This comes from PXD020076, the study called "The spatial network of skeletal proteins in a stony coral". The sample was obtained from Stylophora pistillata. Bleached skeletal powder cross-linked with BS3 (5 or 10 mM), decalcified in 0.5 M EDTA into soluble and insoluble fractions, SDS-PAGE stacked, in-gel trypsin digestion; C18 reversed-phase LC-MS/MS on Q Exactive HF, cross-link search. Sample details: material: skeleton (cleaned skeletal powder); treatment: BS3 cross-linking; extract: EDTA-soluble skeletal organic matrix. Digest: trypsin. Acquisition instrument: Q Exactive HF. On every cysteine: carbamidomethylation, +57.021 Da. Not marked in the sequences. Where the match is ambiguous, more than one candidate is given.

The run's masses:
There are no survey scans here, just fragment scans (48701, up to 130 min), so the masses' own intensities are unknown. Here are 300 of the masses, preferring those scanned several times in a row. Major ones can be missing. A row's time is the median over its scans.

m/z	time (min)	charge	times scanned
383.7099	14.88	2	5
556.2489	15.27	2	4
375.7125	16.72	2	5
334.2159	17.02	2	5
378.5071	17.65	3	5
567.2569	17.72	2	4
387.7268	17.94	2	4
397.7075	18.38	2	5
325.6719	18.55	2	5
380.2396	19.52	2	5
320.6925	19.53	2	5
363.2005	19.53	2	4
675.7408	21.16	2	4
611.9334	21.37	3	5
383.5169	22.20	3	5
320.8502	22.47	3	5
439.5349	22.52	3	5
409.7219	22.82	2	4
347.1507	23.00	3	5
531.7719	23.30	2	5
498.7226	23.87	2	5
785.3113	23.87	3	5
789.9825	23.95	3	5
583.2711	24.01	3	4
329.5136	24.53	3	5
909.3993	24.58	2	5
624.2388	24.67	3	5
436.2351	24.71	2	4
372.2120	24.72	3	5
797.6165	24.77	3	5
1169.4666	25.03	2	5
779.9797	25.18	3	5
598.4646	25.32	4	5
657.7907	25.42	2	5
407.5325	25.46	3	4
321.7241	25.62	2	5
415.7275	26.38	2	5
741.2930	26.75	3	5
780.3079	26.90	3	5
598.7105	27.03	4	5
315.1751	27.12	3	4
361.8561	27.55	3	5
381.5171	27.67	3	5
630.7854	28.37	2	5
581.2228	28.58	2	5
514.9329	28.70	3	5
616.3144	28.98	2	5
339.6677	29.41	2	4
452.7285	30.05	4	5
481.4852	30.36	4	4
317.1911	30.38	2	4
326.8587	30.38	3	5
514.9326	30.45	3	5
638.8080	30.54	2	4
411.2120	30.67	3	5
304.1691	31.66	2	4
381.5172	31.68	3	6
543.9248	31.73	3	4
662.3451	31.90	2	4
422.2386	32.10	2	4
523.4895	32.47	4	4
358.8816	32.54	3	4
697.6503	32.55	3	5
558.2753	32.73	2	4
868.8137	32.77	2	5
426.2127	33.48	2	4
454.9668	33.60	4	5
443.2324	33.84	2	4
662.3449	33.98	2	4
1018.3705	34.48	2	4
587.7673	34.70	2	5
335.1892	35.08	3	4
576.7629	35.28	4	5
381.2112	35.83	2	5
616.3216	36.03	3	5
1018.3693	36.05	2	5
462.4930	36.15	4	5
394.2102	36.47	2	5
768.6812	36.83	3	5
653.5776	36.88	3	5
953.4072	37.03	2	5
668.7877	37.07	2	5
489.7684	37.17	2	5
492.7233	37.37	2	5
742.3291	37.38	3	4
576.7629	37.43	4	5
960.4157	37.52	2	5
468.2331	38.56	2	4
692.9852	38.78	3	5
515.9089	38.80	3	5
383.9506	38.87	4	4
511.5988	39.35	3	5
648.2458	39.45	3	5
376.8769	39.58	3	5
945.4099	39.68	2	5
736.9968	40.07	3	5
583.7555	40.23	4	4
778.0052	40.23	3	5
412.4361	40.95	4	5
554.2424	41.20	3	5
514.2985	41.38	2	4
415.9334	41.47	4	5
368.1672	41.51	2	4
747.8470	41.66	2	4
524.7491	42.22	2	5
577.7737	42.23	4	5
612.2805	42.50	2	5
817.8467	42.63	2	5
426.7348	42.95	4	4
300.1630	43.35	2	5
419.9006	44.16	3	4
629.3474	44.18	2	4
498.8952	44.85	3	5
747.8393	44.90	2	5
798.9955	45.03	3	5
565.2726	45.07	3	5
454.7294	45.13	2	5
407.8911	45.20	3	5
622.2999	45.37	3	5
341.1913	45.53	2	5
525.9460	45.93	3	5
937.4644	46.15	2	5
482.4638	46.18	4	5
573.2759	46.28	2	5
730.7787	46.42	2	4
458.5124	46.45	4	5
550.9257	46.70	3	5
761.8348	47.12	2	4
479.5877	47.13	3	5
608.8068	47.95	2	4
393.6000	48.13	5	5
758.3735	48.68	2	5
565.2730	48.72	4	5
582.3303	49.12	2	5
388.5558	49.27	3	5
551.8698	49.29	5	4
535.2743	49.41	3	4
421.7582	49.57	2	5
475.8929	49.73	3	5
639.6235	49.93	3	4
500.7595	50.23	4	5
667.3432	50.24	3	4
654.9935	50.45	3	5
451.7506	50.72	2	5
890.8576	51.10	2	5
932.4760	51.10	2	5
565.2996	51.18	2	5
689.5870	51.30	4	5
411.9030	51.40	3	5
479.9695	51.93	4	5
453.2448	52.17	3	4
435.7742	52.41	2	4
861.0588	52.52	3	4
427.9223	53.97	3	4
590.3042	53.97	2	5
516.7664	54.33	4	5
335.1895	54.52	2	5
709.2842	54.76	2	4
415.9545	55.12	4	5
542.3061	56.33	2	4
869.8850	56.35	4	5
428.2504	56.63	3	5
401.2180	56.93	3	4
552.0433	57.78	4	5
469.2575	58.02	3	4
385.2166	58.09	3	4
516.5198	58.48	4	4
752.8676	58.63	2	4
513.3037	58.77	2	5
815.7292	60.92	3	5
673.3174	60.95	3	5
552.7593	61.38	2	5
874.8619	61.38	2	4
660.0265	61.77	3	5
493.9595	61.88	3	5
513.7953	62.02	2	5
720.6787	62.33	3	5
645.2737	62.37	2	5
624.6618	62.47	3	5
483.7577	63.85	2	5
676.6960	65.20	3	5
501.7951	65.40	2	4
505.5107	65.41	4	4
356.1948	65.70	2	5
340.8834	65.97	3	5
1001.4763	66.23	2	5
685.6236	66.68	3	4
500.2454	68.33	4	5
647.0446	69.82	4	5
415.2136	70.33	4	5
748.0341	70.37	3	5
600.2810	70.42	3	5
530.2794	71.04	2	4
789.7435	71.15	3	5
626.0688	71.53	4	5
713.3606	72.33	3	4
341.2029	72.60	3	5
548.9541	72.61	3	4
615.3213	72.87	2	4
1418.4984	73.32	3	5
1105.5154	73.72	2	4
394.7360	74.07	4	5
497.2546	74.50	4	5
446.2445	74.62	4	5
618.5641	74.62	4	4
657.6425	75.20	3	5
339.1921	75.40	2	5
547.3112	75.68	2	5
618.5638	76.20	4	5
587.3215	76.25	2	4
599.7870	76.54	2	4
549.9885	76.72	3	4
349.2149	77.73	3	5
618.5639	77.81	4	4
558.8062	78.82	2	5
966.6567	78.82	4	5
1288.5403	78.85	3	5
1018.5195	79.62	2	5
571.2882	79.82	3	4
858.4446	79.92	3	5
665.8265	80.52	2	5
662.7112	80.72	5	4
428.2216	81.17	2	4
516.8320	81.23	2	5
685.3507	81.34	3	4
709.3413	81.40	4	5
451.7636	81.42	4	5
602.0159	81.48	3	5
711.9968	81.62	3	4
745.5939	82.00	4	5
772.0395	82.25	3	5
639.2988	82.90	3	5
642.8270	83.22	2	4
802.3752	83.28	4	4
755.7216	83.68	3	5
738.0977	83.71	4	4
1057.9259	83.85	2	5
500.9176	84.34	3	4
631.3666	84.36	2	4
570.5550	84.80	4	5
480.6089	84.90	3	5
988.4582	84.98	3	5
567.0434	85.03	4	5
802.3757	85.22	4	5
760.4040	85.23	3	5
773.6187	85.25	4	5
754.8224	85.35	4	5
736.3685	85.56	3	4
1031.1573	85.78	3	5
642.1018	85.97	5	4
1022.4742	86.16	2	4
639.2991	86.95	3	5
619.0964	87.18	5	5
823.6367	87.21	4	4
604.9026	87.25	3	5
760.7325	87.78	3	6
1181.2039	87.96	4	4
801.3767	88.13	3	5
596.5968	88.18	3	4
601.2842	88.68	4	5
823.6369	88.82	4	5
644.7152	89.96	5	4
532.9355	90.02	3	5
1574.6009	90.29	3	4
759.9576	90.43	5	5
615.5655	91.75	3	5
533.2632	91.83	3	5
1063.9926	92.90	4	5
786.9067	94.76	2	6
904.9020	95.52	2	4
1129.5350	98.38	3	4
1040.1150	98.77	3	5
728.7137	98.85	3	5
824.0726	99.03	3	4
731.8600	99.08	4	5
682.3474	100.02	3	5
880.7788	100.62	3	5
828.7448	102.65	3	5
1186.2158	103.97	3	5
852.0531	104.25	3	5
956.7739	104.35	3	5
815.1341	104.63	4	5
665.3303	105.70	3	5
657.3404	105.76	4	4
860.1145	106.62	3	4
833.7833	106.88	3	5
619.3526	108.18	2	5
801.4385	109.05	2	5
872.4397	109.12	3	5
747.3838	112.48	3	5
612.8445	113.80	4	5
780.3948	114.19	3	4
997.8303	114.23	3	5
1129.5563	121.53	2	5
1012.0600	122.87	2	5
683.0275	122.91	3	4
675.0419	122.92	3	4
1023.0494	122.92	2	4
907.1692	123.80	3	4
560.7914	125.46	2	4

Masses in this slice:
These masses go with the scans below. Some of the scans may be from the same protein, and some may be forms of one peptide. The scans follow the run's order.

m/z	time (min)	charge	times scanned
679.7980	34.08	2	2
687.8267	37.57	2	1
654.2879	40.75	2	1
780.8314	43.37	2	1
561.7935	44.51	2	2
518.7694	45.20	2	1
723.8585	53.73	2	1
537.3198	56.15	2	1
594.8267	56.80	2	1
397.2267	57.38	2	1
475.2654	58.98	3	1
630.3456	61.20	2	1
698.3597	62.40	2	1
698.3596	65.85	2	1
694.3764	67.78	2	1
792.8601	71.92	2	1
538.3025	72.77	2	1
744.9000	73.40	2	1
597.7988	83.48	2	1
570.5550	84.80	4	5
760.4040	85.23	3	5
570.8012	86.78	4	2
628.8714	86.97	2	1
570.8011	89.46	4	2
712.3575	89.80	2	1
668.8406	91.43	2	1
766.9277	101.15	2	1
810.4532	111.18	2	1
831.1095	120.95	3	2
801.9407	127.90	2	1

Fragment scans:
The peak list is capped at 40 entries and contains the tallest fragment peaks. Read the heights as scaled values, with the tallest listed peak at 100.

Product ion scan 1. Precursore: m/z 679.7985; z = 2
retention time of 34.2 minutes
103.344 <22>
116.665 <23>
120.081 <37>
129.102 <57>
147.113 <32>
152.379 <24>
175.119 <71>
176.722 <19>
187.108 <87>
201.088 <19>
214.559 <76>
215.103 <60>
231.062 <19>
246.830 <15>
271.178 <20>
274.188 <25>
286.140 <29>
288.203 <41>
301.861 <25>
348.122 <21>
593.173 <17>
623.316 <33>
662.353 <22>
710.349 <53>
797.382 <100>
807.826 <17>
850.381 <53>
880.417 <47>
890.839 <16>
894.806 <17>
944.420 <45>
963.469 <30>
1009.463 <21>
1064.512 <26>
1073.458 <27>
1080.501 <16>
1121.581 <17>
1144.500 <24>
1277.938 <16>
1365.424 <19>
Putative IDs:
* DVAEM[Oxidation]SSGEYVR: 99%
From: MACPF domain-containing protein (AWC38_SpisGene8915, A0A2B4SBI8)
Peak identities: 797.382 [y(7)+], 187.108 [a(2)+], 175.119 [y(1)+], 215.103 [b(2)+], 710.349 [y(6)+], 880.417 [y(8)-CH4SO+], 944.420 [y(8)+], 623.316 [y(5)+], 286.140 [b(3)+], 1073.458 [y(9)+], 274.188 [y(2)+], 1144.500 [y(10)+], 348.122 [int. AEM[Oxidation]], 1009.463 [y(9)-CH4SO+], 201.088 [int. AE], 1080.501 [y(10)-CH4SO+]

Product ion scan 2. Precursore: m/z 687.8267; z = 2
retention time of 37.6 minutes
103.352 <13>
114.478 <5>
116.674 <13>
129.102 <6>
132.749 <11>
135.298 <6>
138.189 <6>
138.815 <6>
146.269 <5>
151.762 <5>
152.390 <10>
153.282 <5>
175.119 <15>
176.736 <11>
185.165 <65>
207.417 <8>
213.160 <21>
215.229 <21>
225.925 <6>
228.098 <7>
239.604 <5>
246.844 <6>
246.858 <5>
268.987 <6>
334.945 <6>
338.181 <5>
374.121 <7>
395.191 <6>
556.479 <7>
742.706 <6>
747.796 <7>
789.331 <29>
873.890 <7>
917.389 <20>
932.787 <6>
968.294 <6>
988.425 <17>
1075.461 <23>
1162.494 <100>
Putative IDs:
* VISSAQCQYYR: 99%
From: MACPF domain-containing protein (AWC38_SpisGene8915, A0A2B4SBI8)
Peak identities: 1162.494 [y(9)+], 185.165 [a(2)+], 789.331 [y(5)+], 1075.461 [y(8)+], 213.160 [b(2)+], 917.389 [y(6)+], 988.425 [y(7)+], 175.119 [y(1)+], 338.181 [y(2)+]

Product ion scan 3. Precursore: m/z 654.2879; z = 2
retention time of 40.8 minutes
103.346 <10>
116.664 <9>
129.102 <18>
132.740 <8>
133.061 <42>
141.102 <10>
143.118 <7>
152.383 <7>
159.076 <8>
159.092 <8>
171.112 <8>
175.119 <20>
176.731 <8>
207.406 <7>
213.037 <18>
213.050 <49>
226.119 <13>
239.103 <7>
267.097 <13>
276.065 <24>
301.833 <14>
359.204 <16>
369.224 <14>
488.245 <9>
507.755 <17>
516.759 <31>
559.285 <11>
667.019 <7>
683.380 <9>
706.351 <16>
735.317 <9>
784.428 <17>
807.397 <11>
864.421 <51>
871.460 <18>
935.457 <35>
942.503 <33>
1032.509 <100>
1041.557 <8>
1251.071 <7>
Putative IDs:
* DCPAGTFAESPR: 99%
From: CAP-Gly domain-containing linker protein 1 (CLIP1, A0A2B4SBR6)
Peak identities: 1032.509 [y(10)+], 864.421 [y(8)+], 935.457 [y(9)+], 516.759 [y(10)++], 276.065 [b(2)+], 175.119 [y(1)+], 507.755 [y(10)-H2O++], 706.351 [y(6)+], 359.204 [y(3)+], 226.119 [int. PAG], 807.397 [y(7)+], 559.285 [y(5)+], 488.245 [y(4)+], 159.076 [int. GT]

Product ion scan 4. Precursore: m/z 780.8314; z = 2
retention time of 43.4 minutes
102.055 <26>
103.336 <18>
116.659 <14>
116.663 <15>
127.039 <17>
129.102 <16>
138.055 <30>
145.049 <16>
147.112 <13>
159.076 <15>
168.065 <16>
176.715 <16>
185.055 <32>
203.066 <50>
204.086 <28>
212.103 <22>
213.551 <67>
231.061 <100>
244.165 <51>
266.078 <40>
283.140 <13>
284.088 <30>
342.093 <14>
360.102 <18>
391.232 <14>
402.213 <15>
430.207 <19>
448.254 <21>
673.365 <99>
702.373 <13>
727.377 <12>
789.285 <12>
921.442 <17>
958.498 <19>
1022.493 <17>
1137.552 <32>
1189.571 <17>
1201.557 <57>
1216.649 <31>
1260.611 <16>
Putative IDs: unidentified

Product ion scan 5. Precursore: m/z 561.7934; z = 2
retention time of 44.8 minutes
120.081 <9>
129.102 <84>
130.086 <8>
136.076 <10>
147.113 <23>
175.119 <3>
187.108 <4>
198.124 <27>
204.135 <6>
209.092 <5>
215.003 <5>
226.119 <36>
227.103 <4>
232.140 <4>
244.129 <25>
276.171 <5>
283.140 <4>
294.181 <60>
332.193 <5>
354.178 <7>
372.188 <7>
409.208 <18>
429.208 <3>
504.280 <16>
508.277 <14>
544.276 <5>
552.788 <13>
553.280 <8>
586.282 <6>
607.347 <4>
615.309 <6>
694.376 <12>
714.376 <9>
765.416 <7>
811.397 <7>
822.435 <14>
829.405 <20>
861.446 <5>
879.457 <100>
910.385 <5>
Putative IDs:
* KDTSTPAAFGK: 35%
* KDAEM[Dioxidation]QKIK: 20%
The evidence is split between these peptides.
Peak identities under the best match: 879.457 [y(9)+], 129.102 [y(1)-H2O+], 226.119 [b(2)-H2O+], 244.129 [b(2)+], 147.113 [y(1)+], 552.788 [prec-H2O++], 120.081 [immonium F], 553.280 [prec-NH3++], 130.086 [y(1)-NH3+], 204.135 [y(2)+], 861.446 [y(9)-H2O+], 227.103 [b(2)-NH3+], 187.108 [y(2)-NH3+]

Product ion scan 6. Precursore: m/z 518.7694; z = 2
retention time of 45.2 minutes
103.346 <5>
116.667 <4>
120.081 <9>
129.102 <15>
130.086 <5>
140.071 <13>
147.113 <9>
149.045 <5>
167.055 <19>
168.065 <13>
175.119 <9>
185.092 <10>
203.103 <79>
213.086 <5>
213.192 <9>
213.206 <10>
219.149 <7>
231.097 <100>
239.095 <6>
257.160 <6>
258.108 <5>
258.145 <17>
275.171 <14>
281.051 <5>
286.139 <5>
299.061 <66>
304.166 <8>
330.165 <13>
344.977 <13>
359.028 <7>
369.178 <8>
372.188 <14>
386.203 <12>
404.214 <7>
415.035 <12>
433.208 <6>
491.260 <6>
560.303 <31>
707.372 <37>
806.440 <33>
Putative IDs:
* TEVFGVEQK: 99%
From: Receptor-type tyrosine-protein phosphatase delta (PTPRD, A0A2B4RZ79)
Peak identities: 231.097 [b(2)+], 203.103 [a(2)+], 707.372 [y(6)+], 806.440 [y(7)+], 560.303 [y(5)+], 258.145 [y(2)-NH3+], 129.102 [y(1)-H2O+], 275.171 [y(2)+], 330.165 [b(3)+], 386.203 [y(3)-H2O+], 120.081 [immonium F], 147.113 [y(1)+], 304.166 [int. VFG], 404.214 [y(3)+], 257.160 [y(2)-H2O+], 433.208 [int. EVFG], 130.086 [y(1)-NH3+], 258.108 [int. EQ], 213.086 [b(2)-H2O+], 286.139 [int. GVE]

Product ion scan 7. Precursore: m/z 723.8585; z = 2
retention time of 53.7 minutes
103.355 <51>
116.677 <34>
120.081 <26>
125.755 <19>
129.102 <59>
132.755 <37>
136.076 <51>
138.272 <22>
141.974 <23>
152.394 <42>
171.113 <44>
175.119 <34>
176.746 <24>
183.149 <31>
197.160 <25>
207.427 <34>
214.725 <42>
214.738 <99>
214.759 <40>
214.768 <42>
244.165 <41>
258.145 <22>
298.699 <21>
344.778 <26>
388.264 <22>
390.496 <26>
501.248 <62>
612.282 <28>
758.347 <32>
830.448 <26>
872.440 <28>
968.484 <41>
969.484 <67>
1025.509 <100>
Putative IDs:
* IGSYGPIQEPCPK picked at isotope +1: 99%
From: CAP-Gly domain-containing linker protein 1 (CLIP1, A0A2B4SBR6)
Peak identities: 1025.509 [y(9)+], 969.484 [y(8)+ isotope], 501.248 [y(4)+], 129.102 [y(1)-H2O+], 136.076 [immonium Y], 171.113 [b(2)+], 968.484 [y(8)+], 244.165 [y(2)+], 758.347 [y(6)+], 612.282 [y(5)-H2O+], 258.145 [b(3)+]

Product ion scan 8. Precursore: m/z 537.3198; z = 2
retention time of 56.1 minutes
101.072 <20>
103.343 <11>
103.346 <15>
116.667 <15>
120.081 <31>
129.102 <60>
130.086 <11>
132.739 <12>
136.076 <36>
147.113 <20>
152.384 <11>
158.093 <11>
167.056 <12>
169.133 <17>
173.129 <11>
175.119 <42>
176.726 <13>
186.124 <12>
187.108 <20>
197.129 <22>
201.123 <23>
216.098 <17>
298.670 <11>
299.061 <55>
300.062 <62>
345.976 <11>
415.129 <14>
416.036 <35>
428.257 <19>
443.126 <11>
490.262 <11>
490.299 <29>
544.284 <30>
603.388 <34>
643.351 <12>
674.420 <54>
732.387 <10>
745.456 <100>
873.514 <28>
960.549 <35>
Putative IDs:
* ISQAALTTLR: 99%
From: MACPF domain-containing protein (AWC38_SpisGene8915, A0A2B4SBI8)
Peak identities: 745.456 [y(7)+], 674.420 [y(6)+], 175.119 [y(1)+], 960.549 [y(9)+], 603.388 [y(5)+], 490.299 [y(4)+], 873.514 [y(8)+], 201.123 [b(2)+], 101.072 [immonium Q], 428.257 [y(8)-H2O++], 173.129 [a(2)+], 158.093 [y(1)-NH3+]

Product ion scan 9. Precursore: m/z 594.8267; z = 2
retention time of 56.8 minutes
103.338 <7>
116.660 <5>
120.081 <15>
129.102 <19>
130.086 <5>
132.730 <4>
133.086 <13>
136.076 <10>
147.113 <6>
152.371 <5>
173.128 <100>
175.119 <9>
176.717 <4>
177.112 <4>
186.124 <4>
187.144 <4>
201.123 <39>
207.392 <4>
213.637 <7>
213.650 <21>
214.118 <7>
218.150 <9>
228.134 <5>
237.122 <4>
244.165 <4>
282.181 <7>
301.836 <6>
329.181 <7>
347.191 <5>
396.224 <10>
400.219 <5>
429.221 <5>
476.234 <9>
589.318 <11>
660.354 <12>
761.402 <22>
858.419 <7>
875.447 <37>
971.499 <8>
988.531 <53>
Putative IDs:
* TVINTAIEEAK: 99%
From: Matrilin-3 (MATN3, A0A2B4SV97)
Peak identities: 173.128 [a(2)+], 988.531 [y(9)+], 201.123 [b(2)+], 875.447 [y(8)+], 761.402 [y(7)+], 129.102 [y(1)-H2O+], 660.354 [y(6)+], 589.318 [y(5)+], 476.234 [y(4)+], 218.150 [y(2)+], 971.499 [b(9)+], 858.419 [y(8)-NH3+], 329.181 [y(3)-H2O+], 147.113 [y(1)+], 228.134 [int. IN], 429.221 [y(8)-H2O++], 130.086 [y(1)-NH3+], 400.219 [int. INTA], 347.191 [y(3)+]

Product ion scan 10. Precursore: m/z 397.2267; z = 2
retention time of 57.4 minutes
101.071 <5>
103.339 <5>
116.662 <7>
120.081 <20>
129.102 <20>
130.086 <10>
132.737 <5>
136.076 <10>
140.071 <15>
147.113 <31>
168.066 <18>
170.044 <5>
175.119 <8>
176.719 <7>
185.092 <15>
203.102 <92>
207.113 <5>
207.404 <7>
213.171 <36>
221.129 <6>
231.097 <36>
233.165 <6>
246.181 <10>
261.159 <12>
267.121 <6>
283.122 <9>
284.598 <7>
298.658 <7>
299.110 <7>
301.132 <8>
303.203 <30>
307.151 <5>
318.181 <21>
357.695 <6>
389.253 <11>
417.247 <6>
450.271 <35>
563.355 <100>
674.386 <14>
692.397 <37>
Putative IDs:
* TELFGVK: 75%
* TEIFGVK: 25%
The I/L forms fit the peaks equally well.
From: a variant or close relative of Receptor-type tyrosine-protein phosphatase delta (PTPRD, A0A2B4RZ79)
Peak identities under the best match: 563.355 [y(5)+], 203.102 [a(2)+], 692.397 [y(6)+], 231.097 [b(2)+], 450.271 [y(4)+], 147.113 [y(1)+], 303.203 [y(3)+], 318.181 [int. LFG], 120.081 [immonium F], 129.102 [y(1)-H2O+], 674.386 [y(6)-H2O+], 261.159 [int. LF], 130.086 [y(1)-NH3+], 246.181 [y(2)+], 417.247 [int. LFGV], 233.165 [int. LF-CO]

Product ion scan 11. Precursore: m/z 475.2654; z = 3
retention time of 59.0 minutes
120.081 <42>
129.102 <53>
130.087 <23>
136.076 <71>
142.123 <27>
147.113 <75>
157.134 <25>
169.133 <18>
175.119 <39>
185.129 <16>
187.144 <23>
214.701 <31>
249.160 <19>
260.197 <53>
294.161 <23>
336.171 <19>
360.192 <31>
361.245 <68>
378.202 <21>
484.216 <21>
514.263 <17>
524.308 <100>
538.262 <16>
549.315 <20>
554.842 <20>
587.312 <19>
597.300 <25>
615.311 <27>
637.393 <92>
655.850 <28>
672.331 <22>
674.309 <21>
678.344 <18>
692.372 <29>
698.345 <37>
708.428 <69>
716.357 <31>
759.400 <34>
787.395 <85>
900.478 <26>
Putative IDs:
* LDRETTALYTLK: 99%
From: Hedgehog protein (FAT4, A0A2B4SLS5)
Peak identities: 524.308 [y(4)+], 637.393 [y(5)+], 787.395 [b(7)+], 147.113 [y(1)+], 136.076 [immonium Y], 708.428 [y(6)+], 361.245 [y(3)+], 129.102 [y(1)-H2O+], 260.197 [y(2)+], 698.345 [b(6)-H2O+], 759.400 [a(7)+], 360.192 [int. LYT-H2O], 716.357 [b(6)+], 655.850 [y(11)++], 615.311 [b(5)+], 900.478 [b(8)+], 157.134 [int. AL-CO], 597.300 [b(5)-H2O+], 130.087 [y(1)-NH3+], 378.202 [int. LYT], 587.312 [a(5)+], 514.263 [b(4)+], 185.129 [int. AL]

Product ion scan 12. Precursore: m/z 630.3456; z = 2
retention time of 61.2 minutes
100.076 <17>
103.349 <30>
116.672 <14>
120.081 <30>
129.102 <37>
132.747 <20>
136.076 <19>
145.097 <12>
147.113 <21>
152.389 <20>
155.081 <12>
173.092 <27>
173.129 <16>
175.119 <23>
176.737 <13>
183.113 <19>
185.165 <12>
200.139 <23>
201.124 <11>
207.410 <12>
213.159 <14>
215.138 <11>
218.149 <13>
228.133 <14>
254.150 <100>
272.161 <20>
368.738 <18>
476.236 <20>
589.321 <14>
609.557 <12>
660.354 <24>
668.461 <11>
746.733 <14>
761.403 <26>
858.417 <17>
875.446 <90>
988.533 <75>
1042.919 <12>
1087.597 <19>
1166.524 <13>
Against scan 9, this peptide measures about 71.04 Da heavier. The peaks in common include scan 9's y(1)+, y(2)+, y(4)+, y(5)+, y(6)+, y(7)+, y(8)+ and y(9)+. Moved by the same mass: that scan's b(2)+ to 272.161 (b(3)+ here).
Putative IDs:
* ATVINTAIEEAK: 99%
From: Matrilin-3 (MATN3, A0A2B4SV97)
Peak identities: 254.150 [b(3)-H2O+], 875.446 [y(8)+], 988.533 [y(9)+], 129.102 [y(1)-H2O+], 173.092 [b(2)+], 761.403 [y(7)+], 660.354 [y(6)+], 200.139 [y(2)-H2O+], 147.113 [y(1)+], 272.161 [b(3)+], 476.236 [y(4)+], 1087.597 [y(10)+], 858.417 [y(8)-NH3+], 228.133 [int. IN], 589.321 [y(5)+], 213.159 [int. VI], 218.149 [y(2)+], 185.165 [int. VI-CO], 145.097 [a(2)+], 155.081 [b(2)-H2O+], 201.124 [y(2)-NH3+]

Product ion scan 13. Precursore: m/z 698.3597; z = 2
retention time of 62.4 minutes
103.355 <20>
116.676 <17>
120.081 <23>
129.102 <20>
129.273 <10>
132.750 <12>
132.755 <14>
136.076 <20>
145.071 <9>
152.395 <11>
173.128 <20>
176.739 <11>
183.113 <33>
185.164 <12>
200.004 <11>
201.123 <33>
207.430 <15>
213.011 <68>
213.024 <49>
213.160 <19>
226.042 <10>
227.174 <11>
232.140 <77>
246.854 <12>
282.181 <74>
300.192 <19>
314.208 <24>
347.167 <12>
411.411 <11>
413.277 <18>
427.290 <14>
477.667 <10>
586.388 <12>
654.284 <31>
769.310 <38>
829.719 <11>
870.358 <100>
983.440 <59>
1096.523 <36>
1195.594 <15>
Putative IDs:
* VTVLLTDGYSN[Deamidated]GR: 99%
From: Hedgehog protein (FAT4, A0A2B4SLS5)
Peak identities: 870.358 [y(8)+], 232.140 [y(2)+], 282.181 [b(3)-H2O+], 983.440 [y(9)+], 769.310 [y(7)+], 1096.523 [y(10)+], 201.123 [b(2)+], 183.113 [b(2)-H2O+], 654.284 [y(6)+], 314.208 [int. TVL], 136.076 [immonium Y], 173.128 [a(2)+], 213.160 [int. VL], 300.192 [b(3)+], 413.277 [b(4)+], 1195.594 [y(11)+], 427.290 [int. TVLL], 185.164 [int. VL-CO], 347.167 [y(3)+], 227.174 [int. LL]

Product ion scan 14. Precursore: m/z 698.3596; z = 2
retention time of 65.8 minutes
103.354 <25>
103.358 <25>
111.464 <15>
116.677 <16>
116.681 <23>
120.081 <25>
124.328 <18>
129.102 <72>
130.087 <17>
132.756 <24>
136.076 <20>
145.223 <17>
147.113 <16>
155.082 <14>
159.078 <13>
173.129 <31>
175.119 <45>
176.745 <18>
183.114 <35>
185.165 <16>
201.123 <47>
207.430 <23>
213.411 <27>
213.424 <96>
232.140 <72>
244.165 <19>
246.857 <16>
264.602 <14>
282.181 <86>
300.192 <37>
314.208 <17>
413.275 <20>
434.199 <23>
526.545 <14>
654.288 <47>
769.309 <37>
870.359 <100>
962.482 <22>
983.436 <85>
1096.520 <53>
Same precursor as scan 13, but 3 min later. The peaks in common include scan 13's b(3)+, b(4)+, y(2)+, y(6)+, y(7)+, y(8)+, y(9)+ and y(10)+.
Putative IDs:
* VTVLLTDGYSN[Deamidated]GR: 98%
From: Hedgehog protein (FAT4, A0A2B4SLS5)
Peak identities: 870.359 [y(8)+], 282.181 [b(3)-H2O+], 983.436 [y(9)+], 232.140 [y(2)+], 1096.520 [y(10)+], 201.123 [b(2)+], 654.288 [y(6)+], 175.119 [y(1)+], 769.309 [y(7)+], 300.192 [b(3)+], 183.114 [b(2)-H2O+], 173.129 [a(2)+], 434.199 [y(4)+], 136.076 [immonium Y], 413.275 [b(4)+], 314.208 [int. TVL]

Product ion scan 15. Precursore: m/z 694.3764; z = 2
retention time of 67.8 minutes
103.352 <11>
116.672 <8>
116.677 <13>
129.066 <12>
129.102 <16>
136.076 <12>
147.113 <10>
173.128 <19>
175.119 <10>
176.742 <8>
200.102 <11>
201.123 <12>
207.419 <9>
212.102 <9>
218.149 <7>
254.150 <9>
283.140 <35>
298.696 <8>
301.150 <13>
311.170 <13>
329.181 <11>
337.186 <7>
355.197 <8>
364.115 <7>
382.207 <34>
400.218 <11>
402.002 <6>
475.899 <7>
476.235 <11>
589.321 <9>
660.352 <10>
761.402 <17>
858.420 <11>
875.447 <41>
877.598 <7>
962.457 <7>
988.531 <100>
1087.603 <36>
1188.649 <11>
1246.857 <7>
Relative to scan 12, the neutral mass is about 128.06 Da heavier. Recurring here: scan 12's y(2)+, y(4)+, y(5)+, y(6)+, y(7)+, y(8)+, y(9)+ and y(10)+. Shifted by that mass: scan 12's b(2)+ to 301.150 (b(4)+ here), b(3)+ to 400.218 (b(5)+ here).
Putative IDs:
* AGATVINTAIEEAK: 99%
From: Matrilin-3 (MATN3, A0A2B4SV97)
Peak identities: 988.531 [y(9)+], 875.447 [y(8)+], 1087.603 [y(10)+], 283.140 [b(4)-H2O+], 382.207 [b(5)-H2O+], 761.402 [y(7)+], 129.102 [y(1)-H2O+], 301.150 [b(4)+], 201.123 [y(2)-NH3+], 129.066 [b(2)+], 329.181 [y(3)-H2O+], 200.102 [b(3)+], 1188.649 [y(11)+], 858.420 [y(8)-NH3+], 476.235 [y(4)+], 400.218 [b(5)+], 147.113 [y(1)+], 660.352 [y(6)+], 589.321 [y(5)+], 218.149 [y(2)+]

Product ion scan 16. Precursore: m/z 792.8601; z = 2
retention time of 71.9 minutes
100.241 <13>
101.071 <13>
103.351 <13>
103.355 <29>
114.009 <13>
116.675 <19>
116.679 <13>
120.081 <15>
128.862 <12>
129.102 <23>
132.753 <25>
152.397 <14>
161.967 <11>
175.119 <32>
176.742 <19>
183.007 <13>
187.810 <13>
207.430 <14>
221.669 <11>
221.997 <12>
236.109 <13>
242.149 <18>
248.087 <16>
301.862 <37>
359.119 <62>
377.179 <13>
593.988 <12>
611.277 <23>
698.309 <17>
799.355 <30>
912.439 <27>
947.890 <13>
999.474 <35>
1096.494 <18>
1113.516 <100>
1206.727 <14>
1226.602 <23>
Putative IDs:
* DDQINSLTSSFSDR: 99%
From: Matrilin-3 (MATN3, A0A2B4SV97)
Peak identities: 1113.516 [y(10)+], 359.119 [b(3)+], 999.474 [y(9)+], 175.119 [y(1)+], 799.355 [y(7)+], 912.439 [y(8)+], 611.277 [y(5)+], 1226.602 [y(11)+], 242.149 [int. QI], 1096.494 [y(10)-NH3+], 698.309 [y(6)+], 120.081 [immonium F], 101.071 [immonium Q], 377.179 [y(3)+]

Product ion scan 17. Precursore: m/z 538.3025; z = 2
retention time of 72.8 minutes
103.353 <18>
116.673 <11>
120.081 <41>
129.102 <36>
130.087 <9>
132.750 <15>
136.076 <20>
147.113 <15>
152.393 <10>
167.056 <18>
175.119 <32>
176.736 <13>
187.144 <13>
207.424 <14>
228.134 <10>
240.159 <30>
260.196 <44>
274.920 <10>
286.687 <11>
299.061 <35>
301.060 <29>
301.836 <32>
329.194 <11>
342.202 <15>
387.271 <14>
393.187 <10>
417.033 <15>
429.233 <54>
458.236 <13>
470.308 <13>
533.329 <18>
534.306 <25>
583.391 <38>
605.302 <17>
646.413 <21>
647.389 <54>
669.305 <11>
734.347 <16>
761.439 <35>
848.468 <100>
Putative IDs:
* GGISDITTALK: 95%
From: Amine oxidase (AWC38_SpisGene12383, A0A2B4S3D4)
Peak identities: 848.468 [y(8)+], 429.233 [int. ISDI], 260.196 [y(2)+], 129.102 [y(1)-H2O+], 761.439 [y(7)+], 646.413 [y(6)+], 533.329 [y(5)+], 147.113 [y(1)+], 228.134 [b(3)+], 130.087 [y(1)-NH3+]

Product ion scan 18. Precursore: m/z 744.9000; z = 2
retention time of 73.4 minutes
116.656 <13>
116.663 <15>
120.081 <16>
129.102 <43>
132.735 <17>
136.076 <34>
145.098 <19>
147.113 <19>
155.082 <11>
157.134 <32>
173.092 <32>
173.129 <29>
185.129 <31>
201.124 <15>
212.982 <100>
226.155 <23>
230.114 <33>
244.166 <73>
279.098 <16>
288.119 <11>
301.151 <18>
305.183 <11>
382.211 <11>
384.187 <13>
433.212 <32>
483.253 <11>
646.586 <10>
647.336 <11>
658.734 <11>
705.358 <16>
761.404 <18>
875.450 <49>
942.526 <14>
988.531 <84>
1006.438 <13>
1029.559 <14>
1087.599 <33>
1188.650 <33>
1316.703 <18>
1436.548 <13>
Compared with scan 15, this peptide measures about 101.05 Da heavier. Shared peaks include scan 15's y(1)+, y(7)+, y(8)+, y(9)+, y(10)+ and y(11)+. Shifted by that mass: that scan's b(2)+ to 230.114 (b(3)+ here), b(3)+ to 301.151 (b(4)+ here).
Putative IDs:
* TAGATVINTAIEEAK: 99%
From: Matrilin-3 (MATN3, A0A2B4SV97)
Peak identities: 988.531 [y(9)+], 875.450 [y(8)+], 129.102 [y(1)-H2O+], 1087.599 [y(10)+], 230.114 [b(3)+], 1188.650 [y(11)+], 157.134 [int. AI-CO], 173.092 [b(2)+], 185.129 [int. AI], 145.098 [a(2)+], 147.113 [y(1)+], 1316.703 [y(13)+], 301.151 [b(4)+], 761.404 [y(7)+], 201.124 [y(2)-NH3+], 384.187 [b(5)-H2O+], 483.253 [b(6)-H2O+], 155.082 [b(2)-H2O+]

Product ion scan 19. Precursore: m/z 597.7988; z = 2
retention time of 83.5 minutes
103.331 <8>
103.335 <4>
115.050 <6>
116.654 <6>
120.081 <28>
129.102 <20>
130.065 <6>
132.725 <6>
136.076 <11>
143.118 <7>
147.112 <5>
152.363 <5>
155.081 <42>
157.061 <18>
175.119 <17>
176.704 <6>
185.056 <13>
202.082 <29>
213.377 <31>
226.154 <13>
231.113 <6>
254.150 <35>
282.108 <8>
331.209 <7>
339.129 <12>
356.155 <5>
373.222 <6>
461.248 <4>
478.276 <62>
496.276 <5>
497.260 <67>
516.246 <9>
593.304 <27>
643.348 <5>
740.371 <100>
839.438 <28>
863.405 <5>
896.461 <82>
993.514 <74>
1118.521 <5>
Putative IDs:
* SNPGVFDFGVR: 99%
From: MACPF domain-containing protein (AWC38_SpisGene8915, A0A2B4SBI8)
Peak identities: 740.371 [y(6)+], 896.461 [y(8)+], 993.514 [y(9)+], 497.260 [y(9)++], 478.276 [y(4)+], 155.081 [int. PG], 254.150 [int. PGV], 202.082 [b(2)+], 839.438 [y(7)+], 120.081 [immonium F], 593.304 [y(5)+], 175.119 [y(1)+], 185.056 [b(2)-NH3+], 339.129 [b(4)-NH3+], 516.246 [int. PGVFD], 282.108 [b(3)-NH3+], 331.209 [y(3)+], 356.155 [b(4)+], 461.248 [y(4)-NH3+]

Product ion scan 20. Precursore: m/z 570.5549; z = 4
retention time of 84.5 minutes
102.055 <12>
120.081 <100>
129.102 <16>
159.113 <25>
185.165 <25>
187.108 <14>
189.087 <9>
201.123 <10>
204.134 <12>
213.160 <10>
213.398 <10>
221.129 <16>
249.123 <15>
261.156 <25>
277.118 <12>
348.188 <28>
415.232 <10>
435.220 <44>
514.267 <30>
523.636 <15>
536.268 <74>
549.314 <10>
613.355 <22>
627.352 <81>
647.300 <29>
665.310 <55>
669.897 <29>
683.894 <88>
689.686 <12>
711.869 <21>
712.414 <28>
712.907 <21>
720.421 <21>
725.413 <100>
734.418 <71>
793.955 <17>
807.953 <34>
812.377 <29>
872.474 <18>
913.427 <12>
Putative IDs:
* VLTGRNDRDLILTFETSSGGK: 99%
From: Matrilin-3 (MATN3, A0A2B4SV97)
Peak identities: 120.081 [immonium F], 725.413 [b(13)-H2O++], 683.894 [b(12)++], 627.352 [b(11)++], 536.268 [y(6)+], 734.418 [b(13)++], 665.310 [y(7)+], 435.220 [y(5)+], 807.953 [b(14)++], 514.267 [b(9)++], 647.300 [y(7)-H2O+], 812.377 [y(8)+], 348.188 [y(4)+], 185.165 [a(2)+], 261.156 [y(3)+], 872.474 [b(15)++], 129.102 [y(1)-H2O+], 221.129 [int. TF-CO], 249.123 [int. TF], 187.108 [y(2)-NH3+], 689.686 [y(19)+++], 204.134 [y(2)+], 277.118 [int. FE], 913.427 [y(9)+], 102.055 [immonium E], 213.160 [b(2)+], 189.087 [int. TS]

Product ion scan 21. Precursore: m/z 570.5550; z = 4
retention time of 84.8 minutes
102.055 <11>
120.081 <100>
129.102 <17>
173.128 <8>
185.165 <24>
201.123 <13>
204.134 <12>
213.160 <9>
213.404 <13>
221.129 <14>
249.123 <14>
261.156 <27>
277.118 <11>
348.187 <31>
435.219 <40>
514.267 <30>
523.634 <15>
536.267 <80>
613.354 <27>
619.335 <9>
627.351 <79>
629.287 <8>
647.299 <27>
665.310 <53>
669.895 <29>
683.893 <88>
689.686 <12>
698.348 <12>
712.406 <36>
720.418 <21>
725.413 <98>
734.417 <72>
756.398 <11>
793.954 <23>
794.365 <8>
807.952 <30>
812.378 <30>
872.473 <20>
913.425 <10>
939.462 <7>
The same precursor as scan 20 and at about the same time. Shared peaks include scan 20's y(3)+, y(4)+, y(5)+, y(6)+, y(7)+, y(8)+, y(9)+ and y(19)+++.
Putative IDs:
* VLTGRNDRDLILTFETSSGGK: 99%
From: Matrilin-3 (MATN3, A0A2B4SV97)
Peak identities: 120.081 [immonium F], 725.413 [b(13)-H2O++], 683.893 [b(12)++], 536.267 [y(6)+], 627.351 [b(11)++], 734.417 [b(13)++], 665.310 [y(7)+], 435.219 [y(5)+], 348.187 [y(4)+], 514.267 [b(9)++], 812.378 [y(8)+], 807.952 [b(14)++], 647.299 [y(7)-H2O+], 261.156 [y(3)+], 185.165 [a(2)+], 872.473 [b(15)++], 129.102 [y(1)-H2O+], 221.129 [int. TF-CO], 249.123 [int. TF], 204.134 [y(2)+], 689.686 [y(19)+++], 102.055 [immonium E], 277.118 [int. FE], 756.398 [b(7)+], 913.425 [y(9)+], 213.160 [b(2)+], 794.365 [y(8)-H2O+]

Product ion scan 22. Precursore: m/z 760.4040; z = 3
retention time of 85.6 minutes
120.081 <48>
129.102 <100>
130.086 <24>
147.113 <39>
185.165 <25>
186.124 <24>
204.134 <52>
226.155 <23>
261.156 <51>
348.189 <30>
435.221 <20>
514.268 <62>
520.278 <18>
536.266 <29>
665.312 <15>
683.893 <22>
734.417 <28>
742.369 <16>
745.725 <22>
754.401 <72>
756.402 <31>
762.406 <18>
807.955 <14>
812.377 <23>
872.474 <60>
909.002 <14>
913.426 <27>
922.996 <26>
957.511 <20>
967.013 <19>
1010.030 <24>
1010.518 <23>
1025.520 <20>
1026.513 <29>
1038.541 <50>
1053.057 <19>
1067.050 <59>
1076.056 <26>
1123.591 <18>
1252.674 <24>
Same neutral mass as scan 20, at another charge. Shared peaks include scan 20's y(2)+, y(3)+, y(4)+, y(5)+, y(6)+, y(7)+, y(8)+ and y(9)+.
Putative IDs:
* VLTGRNDRDLILTFETSSGGK: 99%
From: Matrilin-3 (MATN3, A0A2B4SV97)
Peak identities: 129.102 [y(1)-H2O+], 754.401 [prec-H2O+++], 514.268 [b(9)++], 872.474 [b(15)++], 1067.050 [b(20)++], 204.134 [y(2)+], 261.156 [y(3)+], 1038.541 [b(19)++], 120.081 [immonium F], 147.113 [y(1)+], 756.402 [b(7)+], 348.189 [y(4)+], 1026.513 [y(10)+], 536.266 [y(6)+], 734.417 [b(13)++], 913.426 [y(9)+], 922.996 [b(16)++], 185.165 [a(2)+], 1010.030 [b(18)++], 186.124 [y(2)-H2O+], 1252.674 [y(12)+], 130.086 [y(1)-NH3+], 812.377 [y(8)+], 683.893 [b(12)++], 957.511 [b(17)-H2O++], 1025.520 [y(19)-NH3++], 435.221 [y(5)+], 1123.591 [b(10)-NH3+], 762.406 [y(14)++], 665.312 [y(7)+], 807.955 [b(14)++]

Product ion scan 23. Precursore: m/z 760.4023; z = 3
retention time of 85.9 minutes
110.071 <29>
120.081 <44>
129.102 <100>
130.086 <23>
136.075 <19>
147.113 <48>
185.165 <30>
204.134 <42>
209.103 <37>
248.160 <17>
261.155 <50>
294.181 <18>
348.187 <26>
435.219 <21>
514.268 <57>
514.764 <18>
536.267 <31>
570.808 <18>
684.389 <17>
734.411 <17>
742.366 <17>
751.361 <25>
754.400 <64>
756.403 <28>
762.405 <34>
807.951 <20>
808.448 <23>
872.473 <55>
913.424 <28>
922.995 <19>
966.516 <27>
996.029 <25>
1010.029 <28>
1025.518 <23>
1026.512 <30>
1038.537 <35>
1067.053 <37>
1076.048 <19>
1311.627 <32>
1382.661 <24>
Same precursor as scan 22 and at about the same time. Shared peaks include scan 22's y(2)+, y(3)+, y(4)+, y(5)+, y(6)+, y(9)+, y(10)+ and y(14)++.
Putative IDs:
* VLTGRNDRDLILTFETSSGGK: 99%
From: Matrilin-3 (MATN3, A0A2B4SV97)
Peak identities: 129.102 [y(1)-H2O+], 754.400 [prec-H2O+++], 514.268 [b(9)++], 872.473 [b(15)++], 261.155 [y(3)+], 147.113 [y(1)+], 120.081 [immonium F], 204.134 [y(2)+], 1067.053 [b(20)++], 1038.537 [b(19)++], 762.405 [y(14)++], 536.267 [y(6)+], 185.165 [a(2)+], 1026.512 [y(10)+], 913.424 [y(9)+], 756.403 [b(7)+], 1010.029 [b(18)++], 966.516 [b(17)++], 348.187 [y(4)+], 1025.518 [y(19)-NH3++], 808.448 [b(14)++ isotope], 130.086 [y(1)-NH3+], 435.219 [y(5)+], 807.951 [b(14)++], 922.995 [b(16)++], 570.808 [b(10)++], 734.411 [b(13)++]

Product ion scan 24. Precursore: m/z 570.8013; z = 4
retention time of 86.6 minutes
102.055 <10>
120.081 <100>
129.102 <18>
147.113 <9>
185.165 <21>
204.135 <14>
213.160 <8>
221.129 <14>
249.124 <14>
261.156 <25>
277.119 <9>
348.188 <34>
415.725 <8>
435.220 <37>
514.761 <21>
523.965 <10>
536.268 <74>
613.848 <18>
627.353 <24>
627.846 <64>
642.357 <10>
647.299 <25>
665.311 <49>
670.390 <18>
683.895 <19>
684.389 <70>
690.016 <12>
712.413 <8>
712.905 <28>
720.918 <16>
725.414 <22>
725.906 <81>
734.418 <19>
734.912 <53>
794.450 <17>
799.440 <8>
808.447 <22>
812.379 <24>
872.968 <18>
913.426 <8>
Relative to scan 21, the neutral mass is about 0.99 Da heavier. Shared peaks include that scan's y(2)+, y(3)+, y(4)+, y(5)+, y(6)+, y(7)+, y(8)+ and y(9)+. Shifted by that mass, divided by the ion's charge: that scan's b(9)++ to 514.761, b(11)++ to 627.846, b(12)++ to 684.389, b(13)++ to 734.912, b(14)++ to 808.447.
Putative IDs:
* VLTGRN[Deamidated]DRDLILTFETSSGGK: 95%
From: Matrilin-3 (MATN3, A0A2B4SV97)
Peak identities: 120.081 [immonium F], 725.906 [b(13)-H2O++], 536.268 [y(6)+], 684.389 [b(12)++], 627.846 [b(11)++], 734.912 [b(13)++], 665.311 [y(7)+], 435.220 [y(5)+], 348.188 [y(4)+], 647.299 [y(7)-H2O+], 261.156 [y(3)+], 812.379 [y(8)+], 808.447 [b(14)++], 514.761 [b(9)++], 185.165 [a(2)+], 129.102 [y(1)-H2O+], 872.968 [b(15)++], 204.135 [y(2)+], 249.124 [int. TF], 221.129 [int. TF-CO], 690.016 [y(19)+++], 642.357 [b(6)+], 102.055 [immonium E], 147.113 [y(1)+], 277.119 [int. FE], 213.160 [b(2)+], 913.426 [y(9)+], 799.440 [b(14)-H2O++]

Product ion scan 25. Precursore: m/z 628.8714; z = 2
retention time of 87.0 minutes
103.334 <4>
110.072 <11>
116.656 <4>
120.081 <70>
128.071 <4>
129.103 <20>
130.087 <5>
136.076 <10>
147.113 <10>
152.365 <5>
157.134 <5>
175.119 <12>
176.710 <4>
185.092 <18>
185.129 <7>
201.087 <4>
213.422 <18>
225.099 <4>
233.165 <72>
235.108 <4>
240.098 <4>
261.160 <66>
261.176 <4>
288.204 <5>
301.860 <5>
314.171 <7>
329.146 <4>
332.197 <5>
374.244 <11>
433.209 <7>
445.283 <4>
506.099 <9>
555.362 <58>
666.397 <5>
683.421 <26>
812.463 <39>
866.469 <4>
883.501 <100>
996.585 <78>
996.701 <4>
Putative IDs:
* LFIAEQPGLIR: 99%
From: HHIP-like protein 2 (Hhipl2, A0A2B4SQ54)
Peak identities: 883.501 [y(8)+], 996.585 [y(9)+], 233.165 [a(2)+], 120.081 [immonium F], 261.160 [b(2)+], 555.362 [y(5)+], 812.463 [y(7)+], 683.421 [y(6)+], 175.119 [y(1)+], 374.244 [b(3)+], 185.129 [int. IA], 314.171 [int. IAE], 157.134 [int. IA-CO], 288.204 [y(2)+], 332.197 [int. FIA], 666.397 [y(6)-NH3+], 201.087 [int. AE], 445.283 [b(4)+], 866.469 [y(8)-NH3+], 329.146 [int. AEQ]

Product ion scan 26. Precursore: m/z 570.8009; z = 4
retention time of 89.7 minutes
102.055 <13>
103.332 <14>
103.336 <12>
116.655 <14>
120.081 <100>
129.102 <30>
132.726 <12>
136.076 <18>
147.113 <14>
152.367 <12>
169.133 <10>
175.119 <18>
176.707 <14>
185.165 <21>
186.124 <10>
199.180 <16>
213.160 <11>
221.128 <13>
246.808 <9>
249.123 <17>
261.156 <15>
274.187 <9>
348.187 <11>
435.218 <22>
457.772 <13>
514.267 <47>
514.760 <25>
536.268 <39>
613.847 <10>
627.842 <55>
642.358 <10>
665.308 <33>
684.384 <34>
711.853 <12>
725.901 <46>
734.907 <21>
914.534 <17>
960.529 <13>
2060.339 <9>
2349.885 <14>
The same precursor as scan 24, but 3 min later. Shared peaks include that scan's b(12)++, b(13)++, y(1)+, y(3)+, y(4)+, y(5)+, y(6)+ and y(7)+.
Putative IDs:
* VLTGRN[Deamidated]DRDLILTFETSSGGK: 95%
From: Matrilin-3 (MATN3, A0A2B4SV97)
Peak identities: 120.081 [immonium F], 627.842 [b(11)++], 725.901 [b(13)-H2O++], 536.268 [y(6)+], 684.384 [b(12)++], 665.308 [y(7)+], 129.102 [y(1)-H2O+], 514.760 [b(9)++], 435.218 [y(5)+], 185.165 [a(2)+], 734.907 [b(13)++], 249.123 [int. TF], 261.156 [y(3)+], 147.113 [y(1)+], 102.055 [immonium E], 221.128 [int. TF-CO], 348.187 [y(4)+], 213.160 [b(2)+], 186.124 [y(2)-H2O+], 642.358 [b(6)+]

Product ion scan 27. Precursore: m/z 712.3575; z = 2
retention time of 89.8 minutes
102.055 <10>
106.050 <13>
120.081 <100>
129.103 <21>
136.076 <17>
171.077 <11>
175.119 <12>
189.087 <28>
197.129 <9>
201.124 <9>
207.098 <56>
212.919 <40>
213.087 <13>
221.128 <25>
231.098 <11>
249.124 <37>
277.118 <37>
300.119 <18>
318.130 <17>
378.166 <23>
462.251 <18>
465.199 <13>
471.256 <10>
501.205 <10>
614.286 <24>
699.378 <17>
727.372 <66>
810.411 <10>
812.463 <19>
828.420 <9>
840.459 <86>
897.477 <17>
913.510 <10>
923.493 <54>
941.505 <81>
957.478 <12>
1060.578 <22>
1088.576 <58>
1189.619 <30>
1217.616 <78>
Putative IDs:
* NDRDLILTFETS: 99%
From: Matrilin-3 (MATN3, A0A2B4SV97)
Peak identities: 120.081 [immonium F], 840.459 [b(7)+], 941.505 [b(8)+], 1217.616 [b(10)+], 727.372 [b(6)+], 1088.576 [b(9)+], 207.098 [y(2)+], 249.124 [int. TF], 277.118 [int. FE], 1189.619 [a(10)+], 189.087 [y(2)-H2O+], 221.128 [int. TF-CO], 614.286 [b(5)+], 378.166 [int. TFE], 1060.578 [a(9)+], 812.463 [a(7)+], 462.251 [b(8)-H2O++], 699.378 [a(6)+], 318.130 [y(3)-H2O+], 106.050 [y(1)+], 465.199 [y(4)-H2O+], 213.087 [int. ET-H2O], 231.098 [int. ET], 102.055 [immonium E], 913.510 [a(8)+], 501.205 [b(4)+], 471.256 [b(8)++]

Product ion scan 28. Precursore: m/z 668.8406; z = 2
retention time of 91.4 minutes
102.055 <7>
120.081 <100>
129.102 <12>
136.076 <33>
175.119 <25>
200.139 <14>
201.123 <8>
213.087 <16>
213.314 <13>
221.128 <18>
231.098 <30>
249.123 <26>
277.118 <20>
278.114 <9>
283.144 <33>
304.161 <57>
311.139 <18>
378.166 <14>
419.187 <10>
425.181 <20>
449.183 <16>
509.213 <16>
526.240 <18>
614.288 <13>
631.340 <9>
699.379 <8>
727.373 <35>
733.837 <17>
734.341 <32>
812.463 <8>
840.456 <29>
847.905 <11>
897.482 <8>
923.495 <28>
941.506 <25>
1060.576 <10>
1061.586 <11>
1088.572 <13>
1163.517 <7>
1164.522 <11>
Against scan 27, the neutral mass is about 87.03 Da lighter. Recurring here: that scan's b(5)+, b(6)+, b(7)+, b(8)+ and b(9)+.
Putative IDs:
* NDRDLILTFET: 99%
From: Matrilin-3 (MATN3, A0A2B4SV97)
Peak identities: 120.081 [immonium F], 727.373 [b(6)+], 231.098 [y(2)-H2O+], 840.456 [b(7)+], 923.495 [b(8)-H2O+], 941.506 [b(8)+], 378.166 [y(3)-H2O+], 1088.572 [b(9)+], 614.288 [b(5)+], 1061.586 [a(9)+ isotope], 1060.576 [a(9)+], 699.379 [a(6)+], 812.463 [a(7)+], 102.055 [y(1)-H2O+]

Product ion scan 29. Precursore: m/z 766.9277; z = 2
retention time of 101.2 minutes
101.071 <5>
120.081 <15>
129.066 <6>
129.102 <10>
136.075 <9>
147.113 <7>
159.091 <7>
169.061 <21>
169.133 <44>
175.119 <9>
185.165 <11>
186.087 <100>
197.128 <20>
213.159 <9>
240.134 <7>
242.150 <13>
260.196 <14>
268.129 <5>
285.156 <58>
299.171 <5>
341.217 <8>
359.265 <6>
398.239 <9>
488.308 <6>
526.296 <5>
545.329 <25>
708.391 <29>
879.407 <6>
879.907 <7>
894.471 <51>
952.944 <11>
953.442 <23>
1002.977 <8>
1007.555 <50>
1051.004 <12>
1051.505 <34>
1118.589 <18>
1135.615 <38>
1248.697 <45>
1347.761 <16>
Putative IDs:
* GQVLQLWYGEVLK: 99%
From: Uncharacterized protein (AWC38_SpisGene3990, A0A2B4SQM2)
Peak identities: 186.087 [b(2)+], 285.156 [b(3)+], 894.471 [y(7)+], 1007.555 [y(8)+], 1248.697 [y(10)+], 1135.615 [y(9)+], 708.391 [y(6)+], 545.329 [y(5)+], 169.061 [b(2)-NH3+], 1118.589 [y(9)-NH3+], 1347.761 [y(11)+], 260.196 [y(2)+], 242.150 [int. LQ], 185.165 [int. VL-CO], 129.102 [y(1)-H2O+], 136.075 [immonium Y], 213.159 [int. VL], 398.239 [b(4)+], 341.217 [int. QVL], 147.113 [y(1)+], 159.091 [immonium W], 488.308 [y(4)+], 359.265 [y(3)+], 526.296 [b(5)+], 101.071 [immonium Q], 268.129 [b(3)-NH3+]

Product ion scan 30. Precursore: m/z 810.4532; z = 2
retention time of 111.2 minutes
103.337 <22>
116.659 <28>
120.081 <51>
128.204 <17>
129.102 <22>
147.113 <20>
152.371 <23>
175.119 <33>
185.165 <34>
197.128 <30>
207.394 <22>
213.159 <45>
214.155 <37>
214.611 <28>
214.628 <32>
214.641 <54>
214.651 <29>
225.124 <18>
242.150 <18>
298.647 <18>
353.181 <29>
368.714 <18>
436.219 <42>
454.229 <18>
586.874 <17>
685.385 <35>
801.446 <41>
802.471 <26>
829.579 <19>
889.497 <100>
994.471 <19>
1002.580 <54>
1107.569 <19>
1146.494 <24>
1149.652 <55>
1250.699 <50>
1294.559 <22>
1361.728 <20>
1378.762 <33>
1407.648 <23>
Putative IDs:
* QLQTFLSTLVDNIK: 99%
From: Matrilin-3 (MATN3, A0A2B4SV97)
Peak identities: 889.497 [y(8)+], 1149.652 [y(10)+], 1002.580 [y(9)+], 120.081 [immonium F], 1250.699 [y(11)+], 213.159 [int. LV], 801.446 [prec-H2O++], 214.155 [a(2)+], 185.165 [int. LV-CO], 1378.762 [y(12)+], 353.181 [b(3)-NH3+], 802.471 [y(7)+], 129.102 [y(1)-H2O+], 147.113 [y(1)+], 1361.728 [y(12)-NH3+], 454.229 [b(4)-NH3+], 225.124 [b(2)-NH3+], 242.150 [b(2)+]

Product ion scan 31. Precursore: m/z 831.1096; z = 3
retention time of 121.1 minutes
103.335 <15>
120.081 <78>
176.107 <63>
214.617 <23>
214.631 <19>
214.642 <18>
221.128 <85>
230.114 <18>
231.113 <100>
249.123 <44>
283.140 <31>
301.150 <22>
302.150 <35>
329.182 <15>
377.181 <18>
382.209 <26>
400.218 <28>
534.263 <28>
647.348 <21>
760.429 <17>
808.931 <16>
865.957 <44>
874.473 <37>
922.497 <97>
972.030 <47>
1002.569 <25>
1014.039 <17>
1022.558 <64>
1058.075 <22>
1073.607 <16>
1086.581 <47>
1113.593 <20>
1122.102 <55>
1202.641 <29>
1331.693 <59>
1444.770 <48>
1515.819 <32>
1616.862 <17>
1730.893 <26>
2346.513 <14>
Putative IDs:
* FTAGATVINTAIEEAKNLLSSANR: 99%
From: Matrilin-3 (MATN3, A0A2B4SV97)
Peak identities: 231.113 [b(2)-H2O+], 922.497 [y(17)++], 221.128 [a(2)+], 120.081 [immonium F], 1022.558 [y(19)++], 1331.693 [y(12)+], 1122.102 [y(22)++], 1444.770 [y(13)+], 1086.581 [y(21)++], 972.030 [y(18)++], 249.123 [b(2)+], 865.957 [y(16)++], 874.473 [y(8)+], 302.150 [b(3)-H2O+], 1515.819 [y(14)+], 1202.641 [y(11)+], 534.263 [y(5)+], 400.218 [int. INTA], 1730.893 [y(16)+], 1002.569 [y(9)+], 301.150 [int. TAGA], 1058.075 [y(20)++], 647.348 [y(6)+], 1113.593 [y(22)-NH3++], 230.114 [int. TAG], 377.181 [b(4)+], 1014.039 [b(20)-H2O++], 1616.862 [y(15)+], 760.429 [y(7)+], 808.931 [y(15)++], 1073.607 [y(10)+], 329.182 [int. INT]

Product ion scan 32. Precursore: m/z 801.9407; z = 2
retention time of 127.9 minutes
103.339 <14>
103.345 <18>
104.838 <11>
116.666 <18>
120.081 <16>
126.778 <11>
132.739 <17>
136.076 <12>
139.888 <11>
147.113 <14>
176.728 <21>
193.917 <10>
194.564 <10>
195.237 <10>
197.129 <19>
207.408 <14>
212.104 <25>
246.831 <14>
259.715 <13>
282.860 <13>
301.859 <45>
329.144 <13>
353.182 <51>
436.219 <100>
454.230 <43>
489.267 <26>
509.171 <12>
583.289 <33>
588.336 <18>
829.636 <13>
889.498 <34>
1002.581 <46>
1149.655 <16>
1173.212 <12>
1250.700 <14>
Relative to scan 30, this peptide measures about 17.03 Da lighter. Shared peaks include scan 30's y(1)+, y(8)+, y(9)+, y(10)+ and y(11)+.
Putative IDs:
* [Gln->pyro-Glu]-QLQTFLSTLVDNIK: 99%
From: Matrilin-3 (MATN3, A0A2B4SV97)
Peak identities: 436.219 [b(4)-H2O+], 353.182 [b(3)+], 1002.581 [y(9)+], 454.230 [b(4)+], 889.498 [y(8)+], 583.289 [b(5)-H2O+], 489.267 [y(4)+], 197.129 [a(2)+], 588.336 [y(5)+], 120.081 [immonium F], 1149.655 [y(10)+], 147.113 [y(1)+], 1250.700 [y(11)+], 329.144 [int. VDN]

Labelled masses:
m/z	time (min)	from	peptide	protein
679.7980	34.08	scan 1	DVAEM[Oxidation]SSGEYVR	MACPF domain-containing protein (A0A2B4SBI8)
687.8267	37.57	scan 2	VISSAQCQYYR	MACPF domain-containing protein (A0A2B4SBI8)
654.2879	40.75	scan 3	DCPAGTFAESPR	CLIP1
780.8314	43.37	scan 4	not assigned	-
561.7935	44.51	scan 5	KDTSTPAAFGK (only a guess)	-
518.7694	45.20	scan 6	TEVFGVEQK	PTPRD
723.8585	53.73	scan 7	IGSYGPIQEPCPK picked at isotope +1	CLIP1
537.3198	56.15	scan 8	ISQAALTTLR	MACPF domain-containing protein (A0A2B4SBI8)
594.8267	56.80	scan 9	TVINTAIEEAK	MATN3
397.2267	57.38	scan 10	TELFGVK (I or L uncertain)	a variant or close relative of PTPRD
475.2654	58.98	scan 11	LDRETTALYTLK	FAT4
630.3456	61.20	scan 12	ATVINTAIEEAK	MATN3
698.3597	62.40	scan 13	VTVLLTDGYSN[Deamidated]GR	FAT4
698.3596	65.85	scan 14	VTVLLTDGYSN[Deamidated]GR	FAT4
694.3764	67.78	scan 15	AGATVINTAIEEAK	MATN3
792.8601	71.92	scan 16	DDQINSLTSSFSDR	MATN3
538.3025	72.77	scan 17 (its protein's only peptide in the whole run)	GGISDITTALK	Amine oxidase (A0A2B4S3D4) (rests on one peptide)
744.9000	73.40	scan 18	TAGATVINTAIEEAK	MATN3
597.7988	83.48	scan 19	SNPGVFDFGVR	MACPF domain-containing protein (A0A2B4SBI8)
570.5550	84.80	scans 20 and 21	VLTGRNDRDLILTFETSSGGK	MATN3
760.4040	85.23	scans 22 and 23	VLTGRNDRDLILTFETSSGGK	MATN3
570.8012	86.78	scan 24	VLTGRN[Deamidated]DRDLILTFETSSGGK	MATN3
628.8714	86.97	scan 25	LFIAEQPGLIR	Hhipl2
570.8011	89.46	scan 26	VLTGRN[Deamidated]DRDLILTFETSSGGK	MATN3
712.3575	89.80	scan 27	NDRDLILTFETS	MATN3
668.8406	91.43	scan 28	NDRDLILTFET	MATN3
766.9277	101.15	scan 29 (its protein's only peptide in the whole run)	GQVLQLWYGEVLK	Uncharacterized protein (A0A2B4SQM2) (rests on one peptide)
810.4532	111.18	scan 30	QLQTFLSTLVDNIK	MATN3
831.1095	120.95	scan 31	FTAGATVINTAIEEAKNLLSSANR	MATN3
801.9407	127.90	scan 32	[Gln->pyro-Glu]-QLQTFLSTLVDNIK	MATN3

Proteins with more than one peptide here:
- Scans 1, 2, 8 and 19: 4 peptides of MACPF domain-containing protein (AWC38_SpisGene8915, A0A2B4SBI8). These scans cover residues 314-324, 443-465 and 524-533 of its 810 residues.
- Scans 3 and 7: 2 peptides of CAP-Gly domain-containing linker protein 1 (CLIP1, A0A2B4SBR6). These scans cover residues 1371-1383 and 4320-4331 of its 8384 residues.
- Scans 6 and 10: 2 peptides of Receptor-type tyrosine-protein phosphatase delta (PTPRD, A0A2B4RZ79) or of its close relatives.
- Scans 9, 12, 15, 16, 18, 20, 21, 22, 23, 24, 26, 27, 28, 30, 31 and 32: 10 peptides of Matrilin-3 (MATN3, A0A2B4SV97). These scans cover residues 49-62, 77-90, 107-130 and 187-207 of its 273 residues.
- Scans 11, 13 and 14: 2 peptides of Hedgehog protein (FAT4, A0A2B4SLS5). These scans cover residues 281-293 and 1156-1167 of its 3508 residues.